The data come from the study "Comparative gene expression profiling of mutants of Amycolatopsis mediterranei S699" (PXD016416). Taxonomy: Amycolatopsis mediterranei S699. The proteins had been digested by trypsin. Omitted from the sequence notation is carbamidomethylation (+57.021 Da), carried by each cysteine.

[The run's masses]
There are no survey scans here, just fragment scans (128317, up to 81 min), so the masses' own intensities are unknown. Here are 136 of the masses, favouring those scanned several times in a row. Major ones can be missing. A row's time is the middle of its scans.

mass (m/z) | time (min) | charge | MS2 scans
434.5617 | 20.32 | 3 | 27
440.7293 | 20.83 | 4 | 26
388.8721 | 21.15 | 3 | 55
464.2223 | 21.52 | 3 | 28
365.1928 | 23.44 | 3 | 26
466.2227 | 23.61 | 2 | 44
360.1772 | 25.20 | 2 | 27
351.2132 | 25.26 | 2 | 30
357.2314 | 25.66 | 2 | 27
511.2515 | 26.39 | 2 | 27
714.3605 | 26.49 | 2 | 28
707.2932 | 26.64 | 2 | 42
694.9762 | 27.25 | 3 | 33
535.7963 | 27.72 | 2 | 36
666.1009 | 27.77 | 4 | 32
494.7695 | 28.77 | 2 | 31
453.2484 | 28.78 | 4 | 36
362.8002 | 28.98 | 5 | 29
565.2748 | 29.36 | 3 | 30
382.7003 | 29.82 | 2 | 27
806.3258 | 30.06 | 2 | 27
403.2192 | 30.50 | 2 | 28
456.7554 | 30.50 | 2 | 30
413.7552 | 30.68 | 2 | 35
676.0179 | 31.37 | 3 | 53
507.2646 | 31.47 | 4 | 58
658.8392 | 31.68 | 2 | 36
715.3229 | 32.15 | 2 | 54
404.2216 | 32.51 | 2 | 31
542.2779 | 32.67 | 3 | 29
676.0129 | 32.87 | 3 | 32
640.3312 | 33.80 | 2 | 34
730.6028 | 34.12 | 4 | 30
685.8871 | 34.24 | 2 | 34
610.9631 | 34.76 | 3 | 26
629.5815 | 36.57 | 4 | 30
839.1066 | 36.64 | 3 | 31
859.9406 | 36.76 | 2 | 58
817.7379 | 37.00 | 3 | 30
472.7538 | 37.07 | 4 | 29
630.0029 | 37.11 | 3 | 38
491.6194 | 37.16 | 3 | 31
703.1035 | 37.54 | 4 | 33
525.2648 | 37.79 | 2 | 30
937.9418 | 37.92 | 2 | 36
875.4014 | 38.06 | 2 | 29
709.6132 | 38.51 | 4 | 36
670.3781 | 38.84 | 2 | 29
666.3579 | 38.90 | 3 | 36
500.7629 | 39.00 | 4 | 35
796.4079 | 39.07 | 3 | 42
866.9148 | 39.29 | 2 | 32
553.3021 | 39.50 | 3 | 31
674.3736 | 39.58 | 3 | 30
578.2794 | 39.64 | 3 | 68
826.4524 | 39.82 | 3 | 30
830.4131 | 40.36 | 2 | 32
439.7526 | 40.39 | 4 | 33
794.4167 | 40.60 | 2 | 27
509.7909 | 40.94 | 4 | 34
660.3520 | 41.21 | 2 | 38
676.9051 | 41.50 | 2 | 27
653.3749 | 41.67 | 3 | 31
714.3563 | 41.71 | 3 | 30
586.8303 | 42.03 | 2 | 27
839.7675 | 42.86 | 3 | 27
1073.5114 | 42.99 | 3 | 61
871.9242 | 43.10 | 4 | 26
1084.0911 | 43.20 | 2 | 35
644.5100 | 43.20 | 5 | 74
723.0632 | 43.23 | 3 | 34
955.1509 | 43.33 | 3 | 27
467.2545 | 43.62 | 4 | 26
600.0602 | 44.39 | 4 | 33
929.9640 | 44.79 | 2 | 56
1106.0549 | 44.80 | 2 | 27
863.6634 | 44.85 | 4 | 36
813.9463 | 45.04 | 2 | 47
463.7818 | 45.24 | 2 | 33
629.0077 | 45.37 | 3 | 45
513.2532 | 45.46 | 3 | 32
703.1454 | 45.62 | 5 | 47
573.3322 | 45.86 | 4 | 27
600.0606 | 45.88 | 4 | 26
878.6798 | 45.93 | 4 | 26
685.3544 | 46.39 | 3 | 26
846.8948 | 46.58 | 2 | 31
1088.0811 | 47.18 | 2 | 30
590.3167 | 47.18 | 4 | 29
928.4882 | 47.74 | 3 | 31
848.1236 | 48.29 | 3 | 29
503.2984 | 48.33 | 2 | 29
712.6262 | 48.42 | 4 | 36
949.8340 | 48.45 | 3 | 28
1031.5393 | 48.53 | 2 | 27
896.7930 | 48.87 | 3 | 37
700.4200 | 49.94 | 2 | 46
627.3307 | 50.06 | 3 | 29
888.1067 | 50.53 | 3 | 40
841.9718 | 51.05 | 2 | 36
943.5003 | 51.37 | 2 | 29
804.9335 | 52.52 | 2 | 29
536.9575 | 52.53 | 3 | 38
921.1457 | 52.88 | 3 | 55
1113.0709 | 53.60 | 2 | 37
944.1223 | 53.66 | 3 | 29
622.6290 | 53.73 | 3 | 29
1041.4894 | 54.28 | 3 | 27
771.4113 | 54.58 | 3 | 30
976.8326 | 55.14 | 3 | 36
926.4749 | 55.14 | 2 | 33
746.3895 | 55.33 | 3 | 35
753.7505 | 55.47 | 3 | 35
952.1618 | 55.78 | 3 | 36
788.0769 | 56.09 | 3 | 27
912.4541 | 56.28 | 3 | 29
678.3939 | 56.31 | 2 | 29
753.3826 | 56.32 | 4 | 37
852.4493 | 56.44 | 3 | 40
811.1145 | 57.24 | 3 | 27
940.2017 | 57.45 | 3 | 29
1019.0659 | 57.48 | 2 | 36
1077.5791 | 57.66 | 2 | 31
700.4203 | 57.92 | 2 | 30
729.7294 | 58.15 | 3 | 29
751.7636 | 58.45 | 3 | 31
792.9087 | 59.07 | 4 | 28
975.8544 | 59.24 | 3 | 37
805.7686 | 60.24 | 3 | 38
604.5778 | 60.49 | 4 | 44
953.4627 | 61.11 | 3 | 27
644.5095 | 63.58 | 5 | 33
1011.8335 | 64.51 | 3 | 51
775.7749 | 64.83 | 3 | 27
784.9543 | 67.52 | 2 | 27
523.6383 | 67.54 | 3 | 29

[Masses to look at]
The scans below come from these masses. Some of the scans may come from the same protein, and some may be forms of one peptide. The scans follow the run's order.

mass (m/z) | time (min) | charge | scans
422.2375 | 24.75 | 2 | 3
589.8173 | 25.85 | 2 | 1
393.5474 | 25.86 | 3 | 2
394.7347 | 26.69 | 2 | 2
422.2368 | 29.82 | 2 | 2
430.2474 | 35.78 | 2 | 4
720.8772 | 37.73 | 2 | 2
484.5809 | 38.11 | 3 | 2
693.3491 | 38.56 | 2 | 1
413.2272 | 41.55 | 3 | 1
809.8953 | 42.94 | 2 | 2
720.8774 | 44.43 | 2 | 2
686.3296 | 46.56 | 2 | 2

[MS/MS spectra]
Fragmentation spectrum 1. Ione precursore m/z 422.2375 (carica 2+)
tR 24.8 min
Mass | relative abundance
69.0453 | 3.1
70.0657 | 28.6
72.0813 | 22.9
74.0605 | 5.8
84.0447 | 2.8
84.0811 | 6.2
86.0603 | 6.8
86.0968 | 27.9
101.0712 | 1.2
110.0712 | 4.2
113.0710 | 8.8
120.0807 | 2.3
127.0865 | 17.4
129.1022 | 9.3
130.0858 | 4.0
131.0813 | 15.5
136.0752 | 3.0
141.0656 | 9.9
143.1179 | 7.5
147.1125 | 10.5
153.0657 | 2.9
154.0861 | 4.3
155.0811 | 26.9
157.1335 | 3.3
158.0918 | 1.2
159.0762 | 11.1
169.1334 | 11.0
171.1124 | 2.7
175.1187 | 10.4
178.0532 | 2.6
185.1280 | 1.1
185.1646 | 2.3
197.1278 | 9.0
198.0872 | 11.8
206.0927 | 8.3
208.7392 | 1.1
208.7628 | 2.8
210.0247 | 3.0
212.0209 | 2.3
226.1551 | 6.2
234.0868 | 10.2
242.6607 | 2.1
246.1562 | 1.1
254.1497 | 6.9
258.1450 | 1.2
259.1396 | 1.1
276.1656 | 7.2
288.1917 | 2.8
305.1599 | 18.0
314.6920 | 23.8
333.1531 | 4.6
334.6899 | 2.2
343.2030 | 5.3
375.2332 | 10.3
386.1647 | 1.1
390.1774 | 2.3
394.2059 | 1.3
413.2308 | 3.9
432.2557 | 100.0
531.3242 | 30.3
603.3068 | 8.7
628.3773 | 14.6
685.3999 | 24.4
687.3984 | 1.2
What it could be:
#1 GTGPVGVTR (99%)
Peak assignments: y1 175.1187, y2 276.1656, y3 375.2332, y4 432.2557, y5 531.3242, y6 628.3773, y6++ 314.6920, y7 685.3999, y7++ 343.2030, b2 159.0762, y1-NH3 158.0918, y2-NH3 259.1396, y7-NH3++ 334.6899, b2-H2O 141.0656, b3-H2O 198.0872, b5-H2O 394.2059, a2 131.0813, precursor-H2O++ 413.2308, int GP-CO 127.0865, int GP 155.0811, int PV-CO 169.1334, int PV 197.1278, int GPV 254.1497, int GVT 258.1450, imm P 70.0657, imm V 72.0813, imm T 74.0605

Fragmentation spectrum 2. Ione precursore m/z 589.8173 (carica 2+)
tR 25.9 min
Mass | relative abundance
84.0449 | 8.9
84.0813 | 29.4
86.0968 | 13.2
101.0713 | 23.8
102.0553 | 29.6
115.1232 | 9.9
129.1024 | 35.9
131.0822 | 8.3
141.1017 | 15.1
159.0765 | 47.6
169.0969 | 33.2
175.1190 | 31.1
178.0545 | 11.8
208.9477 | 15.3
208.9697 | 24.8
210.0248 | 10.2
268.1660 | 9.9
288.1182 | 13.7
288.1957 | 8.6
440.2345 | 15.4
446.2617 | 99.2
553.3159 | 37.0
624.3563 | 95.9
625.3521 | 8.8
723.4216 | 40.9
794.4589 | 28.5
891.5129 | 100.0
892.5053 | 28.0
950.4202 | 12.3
What it could be:
#1 TGEPAVAIHQR (99%)
Peak assignments: y1 175.1190, y3 440.2345, y4 553.3159, y5 624.3563, y6 723.4216, y7 794.4589, y8 891.5129, y8++ 446.2617, b2 159.0765, b3 288.1182, a2 131.0822, int PA-CO 141.1017, int PA 169.0969, int PAV 268.1660, imm E-H2O 84.0449, imm L/I 86.0968, imm Q 101.0713, imm E 102.0553

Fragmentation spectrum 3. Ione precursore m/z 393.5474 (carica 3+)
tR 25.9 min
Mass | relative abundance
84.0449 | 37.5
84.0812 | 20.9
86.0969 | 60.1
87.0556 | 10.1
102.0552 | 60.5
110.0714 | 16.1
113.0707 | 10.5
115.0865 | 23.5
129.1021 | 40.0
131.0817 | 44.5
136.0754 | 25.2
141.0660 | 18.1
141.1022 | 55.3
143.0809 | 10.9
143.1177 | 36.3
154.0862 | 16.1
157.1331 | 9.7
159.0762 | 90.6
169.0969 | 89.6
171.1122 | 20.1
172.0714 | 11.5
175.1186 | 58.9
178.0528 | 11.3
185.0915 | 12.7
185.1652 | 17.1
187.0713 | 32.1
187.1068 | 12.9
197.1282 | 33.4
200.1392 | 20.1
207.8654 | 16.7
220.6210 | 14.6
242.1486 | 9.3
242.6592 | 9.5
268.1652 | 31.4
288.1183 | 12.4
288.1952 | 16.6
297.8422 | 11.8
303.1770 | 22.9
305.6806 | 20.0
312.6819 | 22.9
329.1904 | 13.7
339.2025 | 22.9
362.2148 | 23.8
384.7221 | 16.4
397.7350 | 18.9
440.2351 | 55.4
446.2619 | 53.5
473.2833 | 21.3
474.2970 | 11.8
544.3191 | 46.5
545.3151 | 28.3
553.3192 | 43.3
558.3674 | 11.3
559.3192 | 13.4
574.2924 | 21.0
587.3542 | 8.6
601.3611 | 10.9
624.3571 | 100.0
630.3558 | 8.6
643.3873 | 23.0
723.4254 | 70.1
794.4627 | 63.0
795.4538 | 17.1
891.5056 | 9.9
The same neutral mass as scan 2, in a different charge state and at about the same time. The peaks in common include scan 2's b3, y1, y3, y4, y5, y6, y7 and y8++.
What it could be:
#1 TGEPAVAIHQR (99%)
Peak assignments: y1 175.1186, y2 303.1770, y3 440.2351, y3++ 220.6210, y4 553.3192, y5 624.3571, y5++ 312.6819, y6 723.4254, y6++ 362.2148, y7 794.4627, y7++ 397.7350, y8++ 446.2619, y8+++ 297.8422, b2 159.0762, b3 288.1183, b2-H2O 141.0660, a2 131.0817, int PA-CO 141.1022, int AV-CO 143.1177, int PA 169.0969, int AV 171.1122, int GE 187.0713, int AVA 242.1486, int PAV 268.1652, int PAVA 339.2025, imm E-H2O 84.0449, imm L/I 86.0969, imm E 102.0552, imm H 110.0714

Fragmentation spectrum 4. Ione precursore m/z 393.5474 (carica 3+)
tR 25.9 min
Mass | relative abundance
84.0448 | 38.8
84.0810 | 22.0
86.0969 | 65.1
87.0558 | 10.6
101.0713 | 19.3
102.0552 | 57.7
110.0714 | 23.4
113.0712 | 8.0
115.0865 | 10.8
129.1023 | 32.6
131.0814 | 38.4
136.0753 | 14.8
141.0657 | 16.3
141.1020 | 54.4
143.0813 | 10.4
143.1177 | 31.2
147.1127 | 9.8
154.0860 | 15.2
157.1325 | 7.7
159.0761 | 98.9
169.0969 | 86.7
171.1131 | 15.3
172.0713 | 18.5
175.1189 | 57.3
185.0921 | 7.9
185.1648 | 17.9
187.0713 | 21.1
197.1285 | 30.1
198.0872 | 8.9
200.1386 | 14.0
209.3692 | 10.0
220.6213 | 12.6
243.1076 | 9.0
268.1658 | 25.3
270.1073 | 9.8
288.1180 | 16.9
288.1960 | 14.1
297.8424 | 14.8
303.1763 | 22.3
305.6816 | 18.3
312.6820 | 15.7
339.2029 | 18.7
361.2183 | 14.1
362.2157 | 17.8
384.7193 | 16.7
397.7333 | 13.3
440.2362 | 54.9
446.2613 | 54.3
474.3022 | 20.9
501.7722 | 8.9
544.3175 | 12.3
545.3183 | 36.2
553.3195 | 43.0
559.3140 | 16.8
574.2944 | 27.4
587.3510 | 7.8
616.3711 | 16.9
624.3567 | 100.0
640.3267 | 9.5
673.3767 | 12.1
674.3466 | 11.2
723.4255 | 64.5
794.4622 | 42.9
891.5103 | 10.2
The same precursor as scan 3 and at about the same time. Shared peaks include scan 3's y5, y5++, y6, y6++, y7, y7++, y8++ and y8+++.
What it could be:
#1 TGEPAVAIHQR (99%)
Peak assignments: y1 175.1189, y2 303.1763, y3 440.2362, y3++ 220.6213, y4 553.3195, y5 624.3567, y5++ 312.6820, y6 723.4255, y6++ 362.2157, y7 794.4622, y7++ 397.7333, y8 891.5103, y8++ 446.2613, y8+++ 297.8424, b2 159.0761, b3 288.1180, y9-H2O++ 501.7722, b2-H2O 141.0657, b3-H2O 270.1073, a2 131.0814, int PA-CO 141.1020, int AV-CO 143.1177, int PA 169.0969, int AV 171.1131, int GE 187.0713, int PAV 268.1658, int PAVA 339.2029, imm E-H2O 84.0448, imm L/I 86.0969, imm Q 101.0713, imm E 102.0552, imm H 110.0714

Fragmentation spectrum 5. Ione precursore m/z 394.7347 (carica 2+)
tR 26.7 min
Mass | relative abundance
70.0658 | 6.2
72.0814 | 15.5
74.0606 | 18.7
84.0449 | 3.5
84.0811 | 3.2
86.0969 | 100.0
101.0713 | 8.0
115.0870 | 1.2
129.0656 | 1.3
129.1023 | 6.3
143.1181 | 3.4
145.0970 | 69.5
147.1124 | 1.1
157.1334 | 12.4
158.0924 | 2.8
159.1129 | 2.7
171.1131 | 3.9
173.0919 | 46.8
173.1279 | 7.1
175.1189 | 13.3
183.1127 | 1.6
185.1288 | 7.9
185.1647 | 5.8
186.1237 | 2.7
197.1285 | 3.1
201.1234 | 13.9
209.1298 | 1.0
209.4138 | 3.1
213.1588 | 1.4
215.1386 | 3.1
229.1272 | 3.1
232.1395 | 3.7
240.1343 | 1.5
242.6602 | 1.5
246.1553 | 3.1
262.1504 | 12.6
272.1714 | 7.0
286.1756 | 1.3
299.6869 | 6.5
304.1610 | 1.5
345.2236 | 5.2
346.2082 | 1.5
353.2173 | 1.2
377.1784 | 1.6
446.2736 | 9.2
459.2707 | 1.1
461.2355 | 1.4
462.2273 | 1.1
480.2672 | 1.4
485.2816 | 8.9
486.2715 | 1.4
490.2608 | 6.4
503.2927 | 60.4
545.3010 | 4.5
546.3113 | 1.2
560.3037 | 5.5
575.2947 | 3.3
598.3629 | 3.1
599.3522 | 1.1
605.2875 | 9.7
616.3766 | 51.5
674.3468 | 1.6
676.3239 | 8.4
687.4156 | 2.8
What it could be:
#1 TALGTVAR (99%)
Peak assignments: y1 175.1189, y2 246.1553, y3 345.2236, y4 446.2736, y5 503.2927, y6 616.3766, y7 687.4156, b2 173.0919, b3 286.1756, y1-NH3 158.0924, y2-NH3 229.1272, y5-H2O 485.2816, y5-NH3 486.2715, y6-H2O 598.3629, y6-NH3 599.3522, y6-H2O++ 299.6869, a1 74.0606, a2 145.0970, int LG-CO 143.1181, int LG 171.1131, int TV-CO 173.1279, int TV-H2O 183.1127, int TV 201.1234, imm V 72.0814, imm L/I 86.0969
Probable co-eluting peptide: IADLDSR (2+), giving b2 185.1288, y2 262.1504, y3 377.1784, y4 490.2608, y5 605.2875, y6 676.3239

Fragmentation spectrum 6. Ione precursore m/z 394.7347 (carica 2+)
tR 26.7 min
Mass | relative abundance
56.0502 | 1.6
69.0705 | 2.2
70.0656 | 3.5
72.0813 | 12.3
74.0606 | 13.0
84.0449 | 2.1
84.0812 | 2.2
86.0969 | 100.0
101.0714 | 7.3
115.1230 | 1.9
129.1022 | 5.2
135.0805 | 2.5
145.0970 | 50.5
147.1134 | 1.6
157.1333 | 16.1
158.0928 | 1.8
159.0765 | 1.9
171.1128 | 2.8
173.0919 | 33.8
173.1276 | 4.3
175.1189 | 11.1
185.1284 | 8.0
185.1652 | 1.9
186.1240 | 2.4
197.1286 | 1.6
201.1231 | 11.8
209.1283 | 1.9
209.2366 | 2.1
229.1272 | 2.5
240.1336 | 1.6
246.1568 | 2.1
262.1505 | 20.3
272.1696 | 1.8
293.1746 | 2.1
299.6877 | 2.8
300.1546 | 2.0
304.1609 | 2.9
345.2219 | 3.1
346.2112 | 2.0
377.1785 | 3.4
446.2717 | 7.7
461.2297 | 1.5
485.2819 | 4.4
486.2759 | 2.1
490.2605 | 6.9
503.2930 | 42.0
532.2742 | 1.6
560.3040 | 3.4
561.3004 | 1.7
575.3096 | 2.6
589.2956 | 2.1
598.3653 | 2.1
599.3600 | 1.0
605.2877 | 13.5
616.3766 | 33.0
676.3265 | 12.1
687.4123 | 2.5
Same precursor as scan 5 and at about the same time. Recurring here: that scan's b2, y1, y2, y3, y4, y5, y6 and y7.
What it could be:
#1 TALGTVAR (99%)
Peak assignments: y1 175.1189, y2 246.1568, y3 345.2219, y4 446.2717, y5 503.2930, y6 616.3766, y7 687.4123, b2 173.0919, y1-NH3 158.0928, y2-NH3 229.1272, y5-H2O 485.2819, y6-H2O 598.3653, y6-H2O++ 299.6877, a1 74.0606, a2 145.0970, int GT 159.0765, int LG 171.1128, int TV-CO 173.1276, int TV 201.1231, imm V 72.0813, imm L/I 86.0969
Probable co-eluting peptide: IADLDSR (2+), giving b2 185.1284, y2 262.1505, b3 300.1546, y3 377.1785, y4 490.2605, y5 605.2877, y6 676.3265

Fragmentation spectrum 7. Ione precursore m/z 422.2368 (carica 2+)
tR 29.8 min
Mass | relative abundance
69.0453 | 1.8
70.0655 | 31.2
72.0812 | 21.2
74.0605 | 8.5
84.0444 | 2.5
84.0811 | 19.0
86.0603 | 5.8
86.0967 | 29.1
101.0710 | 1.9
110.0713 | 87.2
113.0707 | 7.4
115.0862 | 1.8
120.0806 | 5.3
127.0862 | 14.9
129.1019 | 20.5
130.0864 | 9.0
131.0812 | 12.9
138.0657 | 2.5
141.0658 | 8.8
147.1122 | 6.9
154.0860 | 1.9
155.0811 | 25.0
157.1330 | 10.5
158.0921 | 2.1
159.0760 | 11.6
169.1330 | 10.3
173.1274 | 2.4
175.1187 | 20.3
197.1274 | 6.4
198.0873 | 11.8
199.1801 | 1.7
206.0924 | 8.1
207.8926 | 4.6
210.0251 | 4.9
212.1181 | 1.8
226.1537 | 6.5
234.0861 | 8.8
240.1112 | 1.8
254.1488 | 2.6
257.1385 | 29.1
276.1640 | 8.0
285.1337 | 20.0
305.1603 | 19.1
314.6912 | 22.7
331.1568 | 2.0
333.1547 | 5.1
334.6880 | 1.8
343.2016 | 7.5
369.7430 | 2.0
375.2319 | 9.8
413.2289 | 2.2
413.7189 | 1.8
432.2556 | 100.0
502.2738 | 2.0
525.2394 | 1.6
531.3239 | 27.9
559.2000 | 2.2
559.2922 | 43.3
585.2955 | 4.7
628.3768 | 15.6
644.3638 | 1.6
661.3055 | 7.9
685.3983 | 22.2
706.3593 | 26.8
The same precursor as scan 1, but 5 min later. The peaks in common include that scan's y2, y3, y4, y5, y6, y6++, y7 and y7++.
What it could be:
#1 GTGPVGVTR (99%)
Peak assignments: y1 175.1187, y2 276.1640, y3 375.2319, y4 432.2556, y5 531.3239, y6 628.3768, y6++ 314.6912, y7 685.3983, y7++ 343.2016, b2 159.0760, y1-NH3 158.0921, y7-NH3++ 334.6880, b2-H2O 141.0658, b3-H2O 198.0873, a2 131.0812, precursor-H2O++ 413.2289, precursor-NH3++ 413.7189, int GP-CO 127.0862, int GP 155.0811, int PV-CO 169.1330, int PV 197.1274, int GPV 254.1488, imm P 70.0655, imm V 72.0812, imm T 74.0605

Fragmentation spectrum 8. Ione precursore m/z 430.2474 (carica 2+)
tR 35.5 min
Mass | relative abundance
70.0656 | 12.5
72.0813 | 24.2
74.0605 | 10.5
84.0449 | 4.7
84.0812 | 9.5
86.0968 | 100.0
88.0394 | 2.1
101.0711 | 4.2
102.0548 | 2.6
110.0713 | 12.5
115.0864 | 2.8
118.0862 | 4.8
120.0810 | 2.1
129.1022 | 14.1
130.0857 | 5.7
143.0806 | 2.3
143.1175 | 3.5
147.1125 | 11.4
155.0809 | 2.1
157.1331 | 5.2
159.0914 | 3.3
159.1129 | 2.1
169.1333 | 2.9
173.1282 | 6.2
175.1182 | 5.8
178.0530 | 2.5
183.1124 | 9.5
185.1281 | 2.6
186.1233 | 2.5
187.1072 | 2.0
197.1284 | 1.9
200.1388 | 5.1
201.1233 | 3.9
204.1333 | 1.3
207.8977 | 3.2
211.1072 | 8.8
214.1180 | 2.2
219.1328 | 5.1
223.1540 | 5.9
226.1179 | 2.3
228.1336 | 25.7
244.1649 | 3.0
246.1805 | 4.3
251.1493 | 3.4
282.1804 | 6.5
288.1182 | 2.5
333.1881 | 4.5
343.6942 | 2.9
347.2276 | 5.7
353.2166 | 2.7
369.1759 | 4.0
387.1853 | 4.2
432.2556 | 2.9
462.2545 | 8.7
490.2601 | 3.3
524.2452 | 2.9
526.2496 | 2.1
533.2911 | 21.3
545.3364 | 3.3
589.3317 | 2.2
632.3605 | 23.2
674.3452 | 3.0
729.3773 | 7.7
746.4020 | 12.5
What it could be:
#1 LNVADTVK (99%)
Peak assignments: y1 147.1125, y2 246.1805, y3 347.2276, y4 462.2545, y5 533.2911, y6 632.3605, y7 746.4020, b2 228.1336, y1-H2O 129.1022, y1-NH3 130.0857, y7-NH3 729.3773, b2-NH3 211.1072, a2 200.1388, int TV-CO 173.1282, int TV-H2O 183.1124, int NV-CO 186.1233, int TV 201.1233, int NV 214.1180, int ADT 288.1182, int VADT 387.1853, imm V 72.0813, imm T 74.0605, imm K-NH3 84.0812, imm L/I 86.0968, imm D 88.0394

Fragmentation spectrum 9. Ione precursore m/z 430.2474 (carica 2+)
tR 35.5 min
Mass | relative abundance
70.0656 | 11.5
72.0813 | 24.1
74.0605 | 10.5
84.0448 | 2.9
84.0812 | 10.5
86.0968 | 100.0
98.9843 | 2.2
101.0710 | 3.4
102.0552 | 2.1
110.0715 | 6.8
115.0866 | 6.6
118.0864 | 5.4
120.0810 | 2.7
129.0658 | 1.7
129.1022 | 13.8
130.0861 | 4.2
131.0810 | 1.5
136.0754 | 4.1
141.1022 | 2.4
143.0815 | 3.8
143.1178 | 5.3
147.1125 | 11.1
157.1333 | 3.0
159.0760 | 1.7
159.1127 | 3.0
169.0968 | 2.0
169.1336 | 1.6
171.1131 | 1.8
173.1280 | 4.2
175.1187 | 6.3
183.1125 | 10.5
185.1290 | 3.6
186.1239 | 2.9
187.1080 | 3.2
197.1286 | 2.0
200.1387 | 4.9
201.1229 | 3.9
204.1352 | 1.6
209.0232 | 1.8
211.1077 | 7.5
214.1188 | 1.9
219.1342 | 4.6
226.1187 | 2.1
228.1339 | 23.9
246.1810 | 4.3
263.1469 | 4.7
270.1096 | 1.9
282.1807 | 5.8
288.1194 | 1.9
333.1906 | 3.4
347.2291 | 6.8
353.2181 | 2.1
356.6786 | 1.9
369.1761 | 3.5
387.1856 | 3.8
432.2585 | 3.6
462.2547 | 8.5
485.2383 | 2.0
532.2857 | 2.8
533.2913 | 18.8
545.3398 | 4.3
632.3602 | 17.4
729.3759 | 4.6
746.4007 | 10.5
The same precursor as scan 8 and at about the same time. The peaks in common include that scan's b2, y1, y2, y3, y4, y5, y6 and y7.
What it could be:
#1 LNVADTVK (99%)
Peak assignments: y1 147.1125, y2 246.1810, y3 347.2291, y4 462.2547, y5 533.2913, y6 632.3602, y7 746.4007, b2 228.1339, y1-H2O 129.1022, y1-NH3 130.0861, y7-NH3 729.3759, b2-NH3 211.1077, a2 200.1387, int VA-CO 143.1178, int VA 171.1131, int TV-CO 173.1280, int TV-H2O 183.1125, int NV-CO 186.1239, int TV 201.1229, int NV 214.1188, int ADT-H2O 270.1096, int ADT 288.1194, int VADT 387.1856, imm V 72.0813, imm T 74.0605, imm K-NH3 84.0812, imm L/I 86.0968

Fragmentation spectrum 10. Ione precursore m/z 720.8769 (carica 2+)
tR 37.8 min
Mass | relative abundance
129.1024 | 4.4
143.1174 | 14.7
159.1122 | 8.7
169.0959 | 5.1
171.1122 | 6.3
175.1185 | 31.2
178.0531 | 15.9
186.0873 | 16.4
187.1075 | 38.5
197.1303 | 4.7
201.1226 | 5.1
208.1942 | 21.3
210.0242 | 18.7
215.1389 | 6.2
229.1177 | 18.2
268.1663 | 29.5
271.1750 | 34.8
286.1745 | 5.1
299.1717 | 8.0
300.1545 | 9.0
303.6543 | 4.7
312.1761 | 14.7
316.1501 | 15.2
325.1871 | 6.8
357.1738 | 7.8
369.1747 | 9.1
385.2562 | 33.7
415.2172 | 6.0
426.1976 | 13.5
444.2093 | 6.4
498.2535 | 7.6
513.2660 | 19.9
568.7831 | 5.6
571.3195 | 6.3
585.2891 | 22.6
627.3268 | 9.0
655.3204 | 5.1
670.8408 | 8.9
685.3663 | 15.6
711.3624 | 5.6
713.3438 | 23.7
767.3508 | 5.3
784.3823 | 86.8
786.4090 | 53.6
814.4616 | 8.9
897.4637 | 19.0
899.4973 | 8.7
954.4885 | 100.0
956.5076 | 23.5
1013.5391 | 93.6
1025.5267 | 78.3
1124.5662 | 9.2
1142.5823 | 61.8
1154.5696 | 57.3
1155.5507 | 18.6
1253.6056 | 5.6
What it could be:
#1 AGGLEGGITNGEPLR (99%)
Peak assignments: y1 175.1185, y3 385.2562, y5 571.3195, y6 685.3663, y7 786.4090, y8 899.4973, y9 956.5076, y10 1013.5391, y11 1142.5823, b3 186.0873, b4 299.1717, y2-NH3 271.1750, y11-H2O 1124.5662, int GLE 300.1545
Probable co-eluting peptide: VSVEAGIAQSWHR (2+), giving b2 187.1075, b3 286.1745, y2 312.1761, b4 415.2172, y4 585.2891, y5 713.3438, y6 784.3823, y7 897.4637, y8 954.4885, y9 1025.5267, y10 1154.5696

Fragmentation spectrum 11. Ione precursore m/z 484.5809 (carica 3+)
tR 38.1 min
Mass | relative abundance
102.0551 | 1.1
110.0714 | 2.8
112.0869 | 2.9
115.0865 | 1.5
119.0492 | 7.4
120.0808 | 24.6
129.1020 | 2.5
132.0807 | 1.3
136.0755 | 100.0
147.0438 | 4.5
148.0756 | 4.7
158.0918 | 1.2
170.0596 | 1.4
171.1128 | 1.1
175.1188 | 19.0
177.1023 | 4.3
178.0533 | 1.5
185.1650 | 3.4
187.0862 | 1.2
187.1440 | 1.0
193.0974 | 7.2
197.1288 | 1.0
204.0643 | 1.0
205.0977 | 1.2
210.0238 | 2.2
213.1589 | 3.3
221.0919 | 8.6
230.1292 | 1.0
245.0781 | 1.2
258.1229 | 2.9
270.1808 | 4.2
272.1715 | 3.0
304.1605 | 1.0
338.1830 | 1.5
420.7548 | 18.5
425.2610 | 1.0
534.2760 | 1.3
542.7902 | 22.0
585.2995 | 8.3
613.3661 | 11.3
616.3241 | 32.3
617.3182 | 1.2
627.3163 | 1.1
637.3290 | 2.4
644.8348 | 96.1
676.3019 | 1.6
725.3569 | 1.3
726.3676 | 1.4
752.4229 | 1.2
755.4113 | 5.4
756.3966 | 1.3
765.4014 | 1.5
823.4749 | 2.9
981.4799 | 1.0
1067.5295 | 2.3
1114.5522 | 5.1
What it could be:
#1 YGFDEARPVLER (99%)
Peak assignments: y1 175.1188, y2 304.1605, y5 613.3661, y7++ 420.7548, y9++ 542.7902, y10++ 616.3241, y11++ 644.8348, b2 221.0919, y1-NH3 158.0918, y7-NH3 823.4749, y9-NH3++ 534.2760, a2 193.0974, precursor++ 726.3676, int GF-CO 177.1023, int VL-CO 185.1650, int PV 197.1288, int GF 205.0977, int VL 213.1589, int DE 245.0781, imm E 102.0551, imm R-NH3 112.0869, imm F 120.0808, imm Y 136.0755

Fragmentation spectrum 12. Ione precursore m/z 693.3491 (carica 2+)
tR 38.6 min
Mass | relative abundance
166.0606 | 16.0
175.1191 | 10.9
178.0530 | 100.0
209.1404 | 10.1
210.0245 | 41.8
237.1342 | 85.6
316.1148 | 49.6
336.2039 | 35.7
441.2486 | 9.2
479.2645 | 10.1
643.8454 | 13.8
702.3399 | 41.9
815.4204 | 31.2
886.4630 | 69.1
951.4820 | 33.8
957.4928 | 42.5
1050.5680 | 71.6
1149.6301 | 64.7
What it could be:
#1 AEDLAAIDESPVR (99%)
Peak assignments: y1 175.1191, y6 702.3399, y7 815.4204, y8 886.4630, y9 957.4928, b3 316.1148, y4-NH3 441.2486

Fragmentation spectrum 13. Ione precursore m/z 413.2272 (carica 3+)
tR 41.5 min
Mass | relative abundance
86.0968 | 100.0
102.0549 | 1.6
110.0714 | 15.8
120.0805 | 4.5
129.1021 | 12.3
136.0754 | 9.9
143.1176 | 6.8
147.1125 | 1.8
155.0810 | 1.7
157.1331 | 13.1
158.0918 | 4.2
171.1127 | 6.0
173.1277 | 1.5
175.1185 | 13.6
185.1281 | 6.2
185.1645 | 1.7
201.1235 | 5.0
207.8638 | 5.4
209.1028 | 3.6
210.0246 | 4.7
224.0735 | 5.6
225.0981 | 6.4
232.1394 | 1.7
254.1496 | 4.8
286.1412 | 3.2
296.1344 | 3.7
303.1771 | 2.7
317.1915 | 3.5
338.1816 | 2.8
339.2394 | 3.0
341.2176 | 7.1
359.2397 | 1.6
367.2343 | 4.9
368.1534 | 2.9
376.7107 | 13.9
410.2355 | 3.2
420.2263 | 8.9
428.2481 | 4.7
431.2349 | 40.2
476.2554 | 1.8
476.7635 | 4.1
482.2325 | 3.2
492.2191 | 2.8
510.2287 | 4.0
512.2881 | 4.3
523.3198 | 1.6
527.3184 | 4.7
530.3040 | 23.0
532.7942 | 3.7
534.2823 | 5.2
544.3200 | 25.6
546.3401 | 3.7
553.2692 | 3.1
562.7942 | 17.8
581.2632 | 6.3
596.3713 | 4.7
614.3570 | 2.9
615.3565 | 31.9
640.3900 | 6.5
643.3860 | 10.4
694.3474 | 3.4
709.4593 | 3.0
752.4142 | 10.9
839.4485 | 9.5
What it could be:
#1 LGDISHAIGAAGR (99%)
Peak assignments: y1 175.1185, y2 232.1394, y3 303.1771, y5 431.2349, y6 544.3200, y7 615.3565, y8 752.4142, y8++ 376.7107, y9 839.4485, y9++ 420.2263, y10++ 476.7635, y11++ 534.2823, y12++ 562.7942, b2 171.1127, b3 286.1412, b7 694.3474, y1-NH3 158.0918, a2 143.1176, int AI-CO 157.1331, int IS-CO 173.1277, int AI 185.1281, int IS 201.1235, int HA 209.1028, int SH 225.0981, int SHA 296.1344, int ISH 338.1816, imm L/I 86.0968, imm H 110.0714
Probable co-eluting peptide: TKPGVIIVNAAR (3+), giving y3 317.1915, y5 530.3040, b6 596.3713, y6 643.3860, b7 709.4593

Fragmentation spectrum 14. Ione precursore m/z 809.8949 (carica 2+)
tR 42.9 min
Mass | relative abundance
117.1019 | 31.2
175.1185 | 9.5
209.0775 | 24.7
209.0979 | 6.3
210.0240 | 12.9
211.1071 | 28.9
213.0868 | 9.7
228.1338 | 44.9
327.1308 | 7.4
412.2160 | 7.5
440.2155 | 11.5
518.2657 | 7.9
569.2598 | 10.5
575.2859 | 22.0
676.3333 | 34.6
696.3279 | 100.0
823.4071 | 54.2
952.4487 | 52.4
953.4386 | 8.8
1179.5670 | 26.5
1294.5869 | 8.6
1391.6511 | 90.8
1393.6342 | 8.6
What it could be:
#1 VQPDGGLEFTGSAGAGR (99%)
Peak assignments: y1 175.1185, y6 518.2657, y7 575.2859, y8 676.3333, y9 823.4071, y10 952.4487, y13 1179.5670, y14 1294.5869, y15 1391.6511, y15++ 696.3279, b2 228.1338, b4 440.2155, b2-NH3 211.1071, a4 412.2160, int PD 213.0868, int PDGG 327.1308

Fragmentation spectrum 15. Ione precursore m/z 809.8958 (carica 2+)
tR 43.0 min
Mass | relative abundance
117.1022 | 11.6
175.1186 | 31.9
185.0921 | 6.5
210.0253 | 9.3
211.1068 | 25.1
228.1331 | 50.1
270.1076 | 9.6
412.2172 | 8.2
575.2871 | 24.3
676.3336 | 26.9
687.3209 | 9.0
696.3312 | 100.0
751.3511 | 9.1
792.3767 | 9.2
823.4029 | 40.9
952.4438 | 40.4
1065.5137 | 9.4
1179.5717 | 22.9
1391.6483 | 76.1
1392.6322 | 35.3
The same precursor as scan 14 and at about the same time. Shared peaks include scan 14's y1, y7, y8, y9, y10, y13, y15 and y15++.
What it could be:
#1 VQPDGGLEFTGSAGAGR (99%)
Peak assignments: y1 175.1186, y7 575.2871, y8 676.3336, y9 823.4029, y10 952.4438, y13 1179.5717, y15 1391.6483, y15++ 696.3312, b2 228.1331, y15-H2O++ 687.3209, y16-H2O++ 751.3511, b2-NH3 211.1068, int PDG 270.1076

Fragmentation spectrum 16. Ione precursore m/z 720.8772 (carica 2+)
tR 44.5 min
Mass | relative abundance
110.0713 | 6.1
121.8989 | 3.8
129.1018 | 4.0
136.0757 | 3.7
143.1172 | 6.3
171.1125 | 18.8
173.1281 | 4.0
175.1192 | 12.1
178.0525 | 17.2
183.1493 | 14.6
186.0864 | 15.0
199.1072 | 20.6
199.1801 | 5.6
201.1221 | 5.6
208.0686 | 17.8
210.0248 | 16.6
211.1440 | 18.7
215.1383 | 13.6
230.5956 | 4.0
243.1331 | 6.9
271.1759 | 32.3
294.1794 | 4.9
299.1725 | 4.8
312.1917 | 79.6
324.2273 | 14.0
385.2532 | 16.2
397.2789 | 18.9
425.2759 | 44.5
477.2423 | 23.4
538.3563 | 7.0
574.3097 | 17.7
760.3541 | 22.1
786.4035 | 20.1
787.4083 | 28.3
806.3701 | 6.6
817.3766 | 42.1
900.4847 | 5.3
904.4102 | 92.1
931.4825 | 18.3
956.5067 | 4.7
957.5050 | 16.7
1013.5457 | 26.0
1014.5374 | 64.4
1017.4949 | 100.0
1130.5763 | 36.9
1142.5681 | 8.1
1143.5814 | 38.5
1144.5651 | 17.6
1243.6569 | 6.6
Same precursor as scan 10, but 7 min later. Shared peaks include scan 10's b3, b4, y1, y3, y7, y9, y10 and y11.
What it could be:
#1 AGGLEGGITNGEPLR (90%)
Peak assignments: y1 175.1192, y3 385.2532, y7 786.4035, y9 956.5067, y10 1013.5457, y11 1142.5681, b3 186.0864, b4 299.1725, y2-NH3 271.1759
Probable co-eluting peptide: TPLIISGPADQSSR (2+), giving b2 199.1072, b3 312.1917, b4 425.2759, y4 477.2423, b5 538.3563, y7 760.3541, y8 817.3766, y9 904.4102, y10 1017.4949, y11 1130.5763, y12 1243.6569

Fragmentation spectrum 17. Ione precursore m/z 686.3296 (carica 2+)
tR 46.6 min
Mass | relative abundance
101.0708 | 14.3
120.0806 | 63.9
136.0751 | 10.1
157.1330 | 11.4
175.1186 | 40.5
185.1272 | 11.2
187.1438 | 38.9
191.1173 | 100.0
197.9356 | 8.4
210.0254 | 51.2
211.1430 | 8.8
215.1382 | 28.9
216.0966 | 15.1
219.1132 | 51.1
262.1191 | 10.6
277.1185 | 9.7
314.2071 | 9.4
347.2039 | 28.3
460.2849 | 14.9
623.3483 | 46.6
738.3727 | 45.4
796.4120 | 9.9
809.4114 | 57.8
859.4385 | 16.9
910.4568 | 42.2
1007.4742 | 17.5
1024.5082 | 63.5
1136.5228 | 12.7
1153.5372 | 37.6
What it could be:
#1 AFENTADYLTAR (99%)
Peak assignments: y1 175.1186, y3 347.2039, y4 460.2849, y5 623.3483, y6 738.3727, y7 809.4114, y8 910.4568, y9 1024.5082, y10 1153.5372, b2 219.1132, y9-NH3 1007.4742, y10-NH3 1136.5228, a2 191.1173, int LT-CO 187.1438, int LT 215.1382, int NT 216.0966, int FE 277.1185, imm F 120.0806, imm Y 136.0751

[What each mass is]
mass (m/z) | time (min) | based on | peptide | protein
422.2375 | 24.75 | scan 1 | GTGPVGVTR | aroC
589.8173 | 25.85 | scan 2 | TGEPAVAIHQR | aroC
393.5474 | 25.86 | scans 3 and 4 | TGEPAVAIHQR | aroC
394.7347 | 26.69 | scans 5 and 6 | TALGTVAR | aroC
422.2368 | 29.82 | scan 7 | GTGPVGVTR | aroC
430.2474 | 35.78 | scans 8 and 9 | LNVADTVK | DUF1989 domain-containing protein (A0A9R0U807)
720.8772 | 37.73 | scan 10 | AGGLEGGITNGEPLR | aroC
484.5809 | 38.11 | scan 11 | YGFDEARPVLER | aroC
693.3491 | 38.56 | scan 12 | AEDLAAIDESPVR | aroC
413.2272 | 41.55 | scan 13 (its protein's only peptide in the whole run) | LGDISHAIGAAGR | map (rests on one peptide)
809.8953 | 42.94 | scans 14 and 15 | VQPDGGLEFTGSAGAGR | DUF1989 domain-containing protein (A0A9R0U807)
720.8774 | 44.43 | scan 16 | AGGLEGGITNGEPLR | aroC
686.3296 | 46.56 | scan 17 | AFENTADYLTAR | DUF1989 domain-containing protein (A0A9R0U807)

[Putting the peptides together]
- Scans 1, 2, 3, 4, 5, 6, 7, 10, 11, 12 and 16: 6 peptides of Chorismate synthase (aroC, A0A9R0NV64). These scans cover residues 124-135, 145-152, 183-195, 284-292, 297-311 and 333-343 of its 395 residues.
- Scans 8, 9, 14, 15 and 17: 3 peptides of DUF1989 domain-containing protein (RAM_13405, A0A9R0U807). These scans cover residues 92-99, 189-205 and 263-274 of its 277 residues.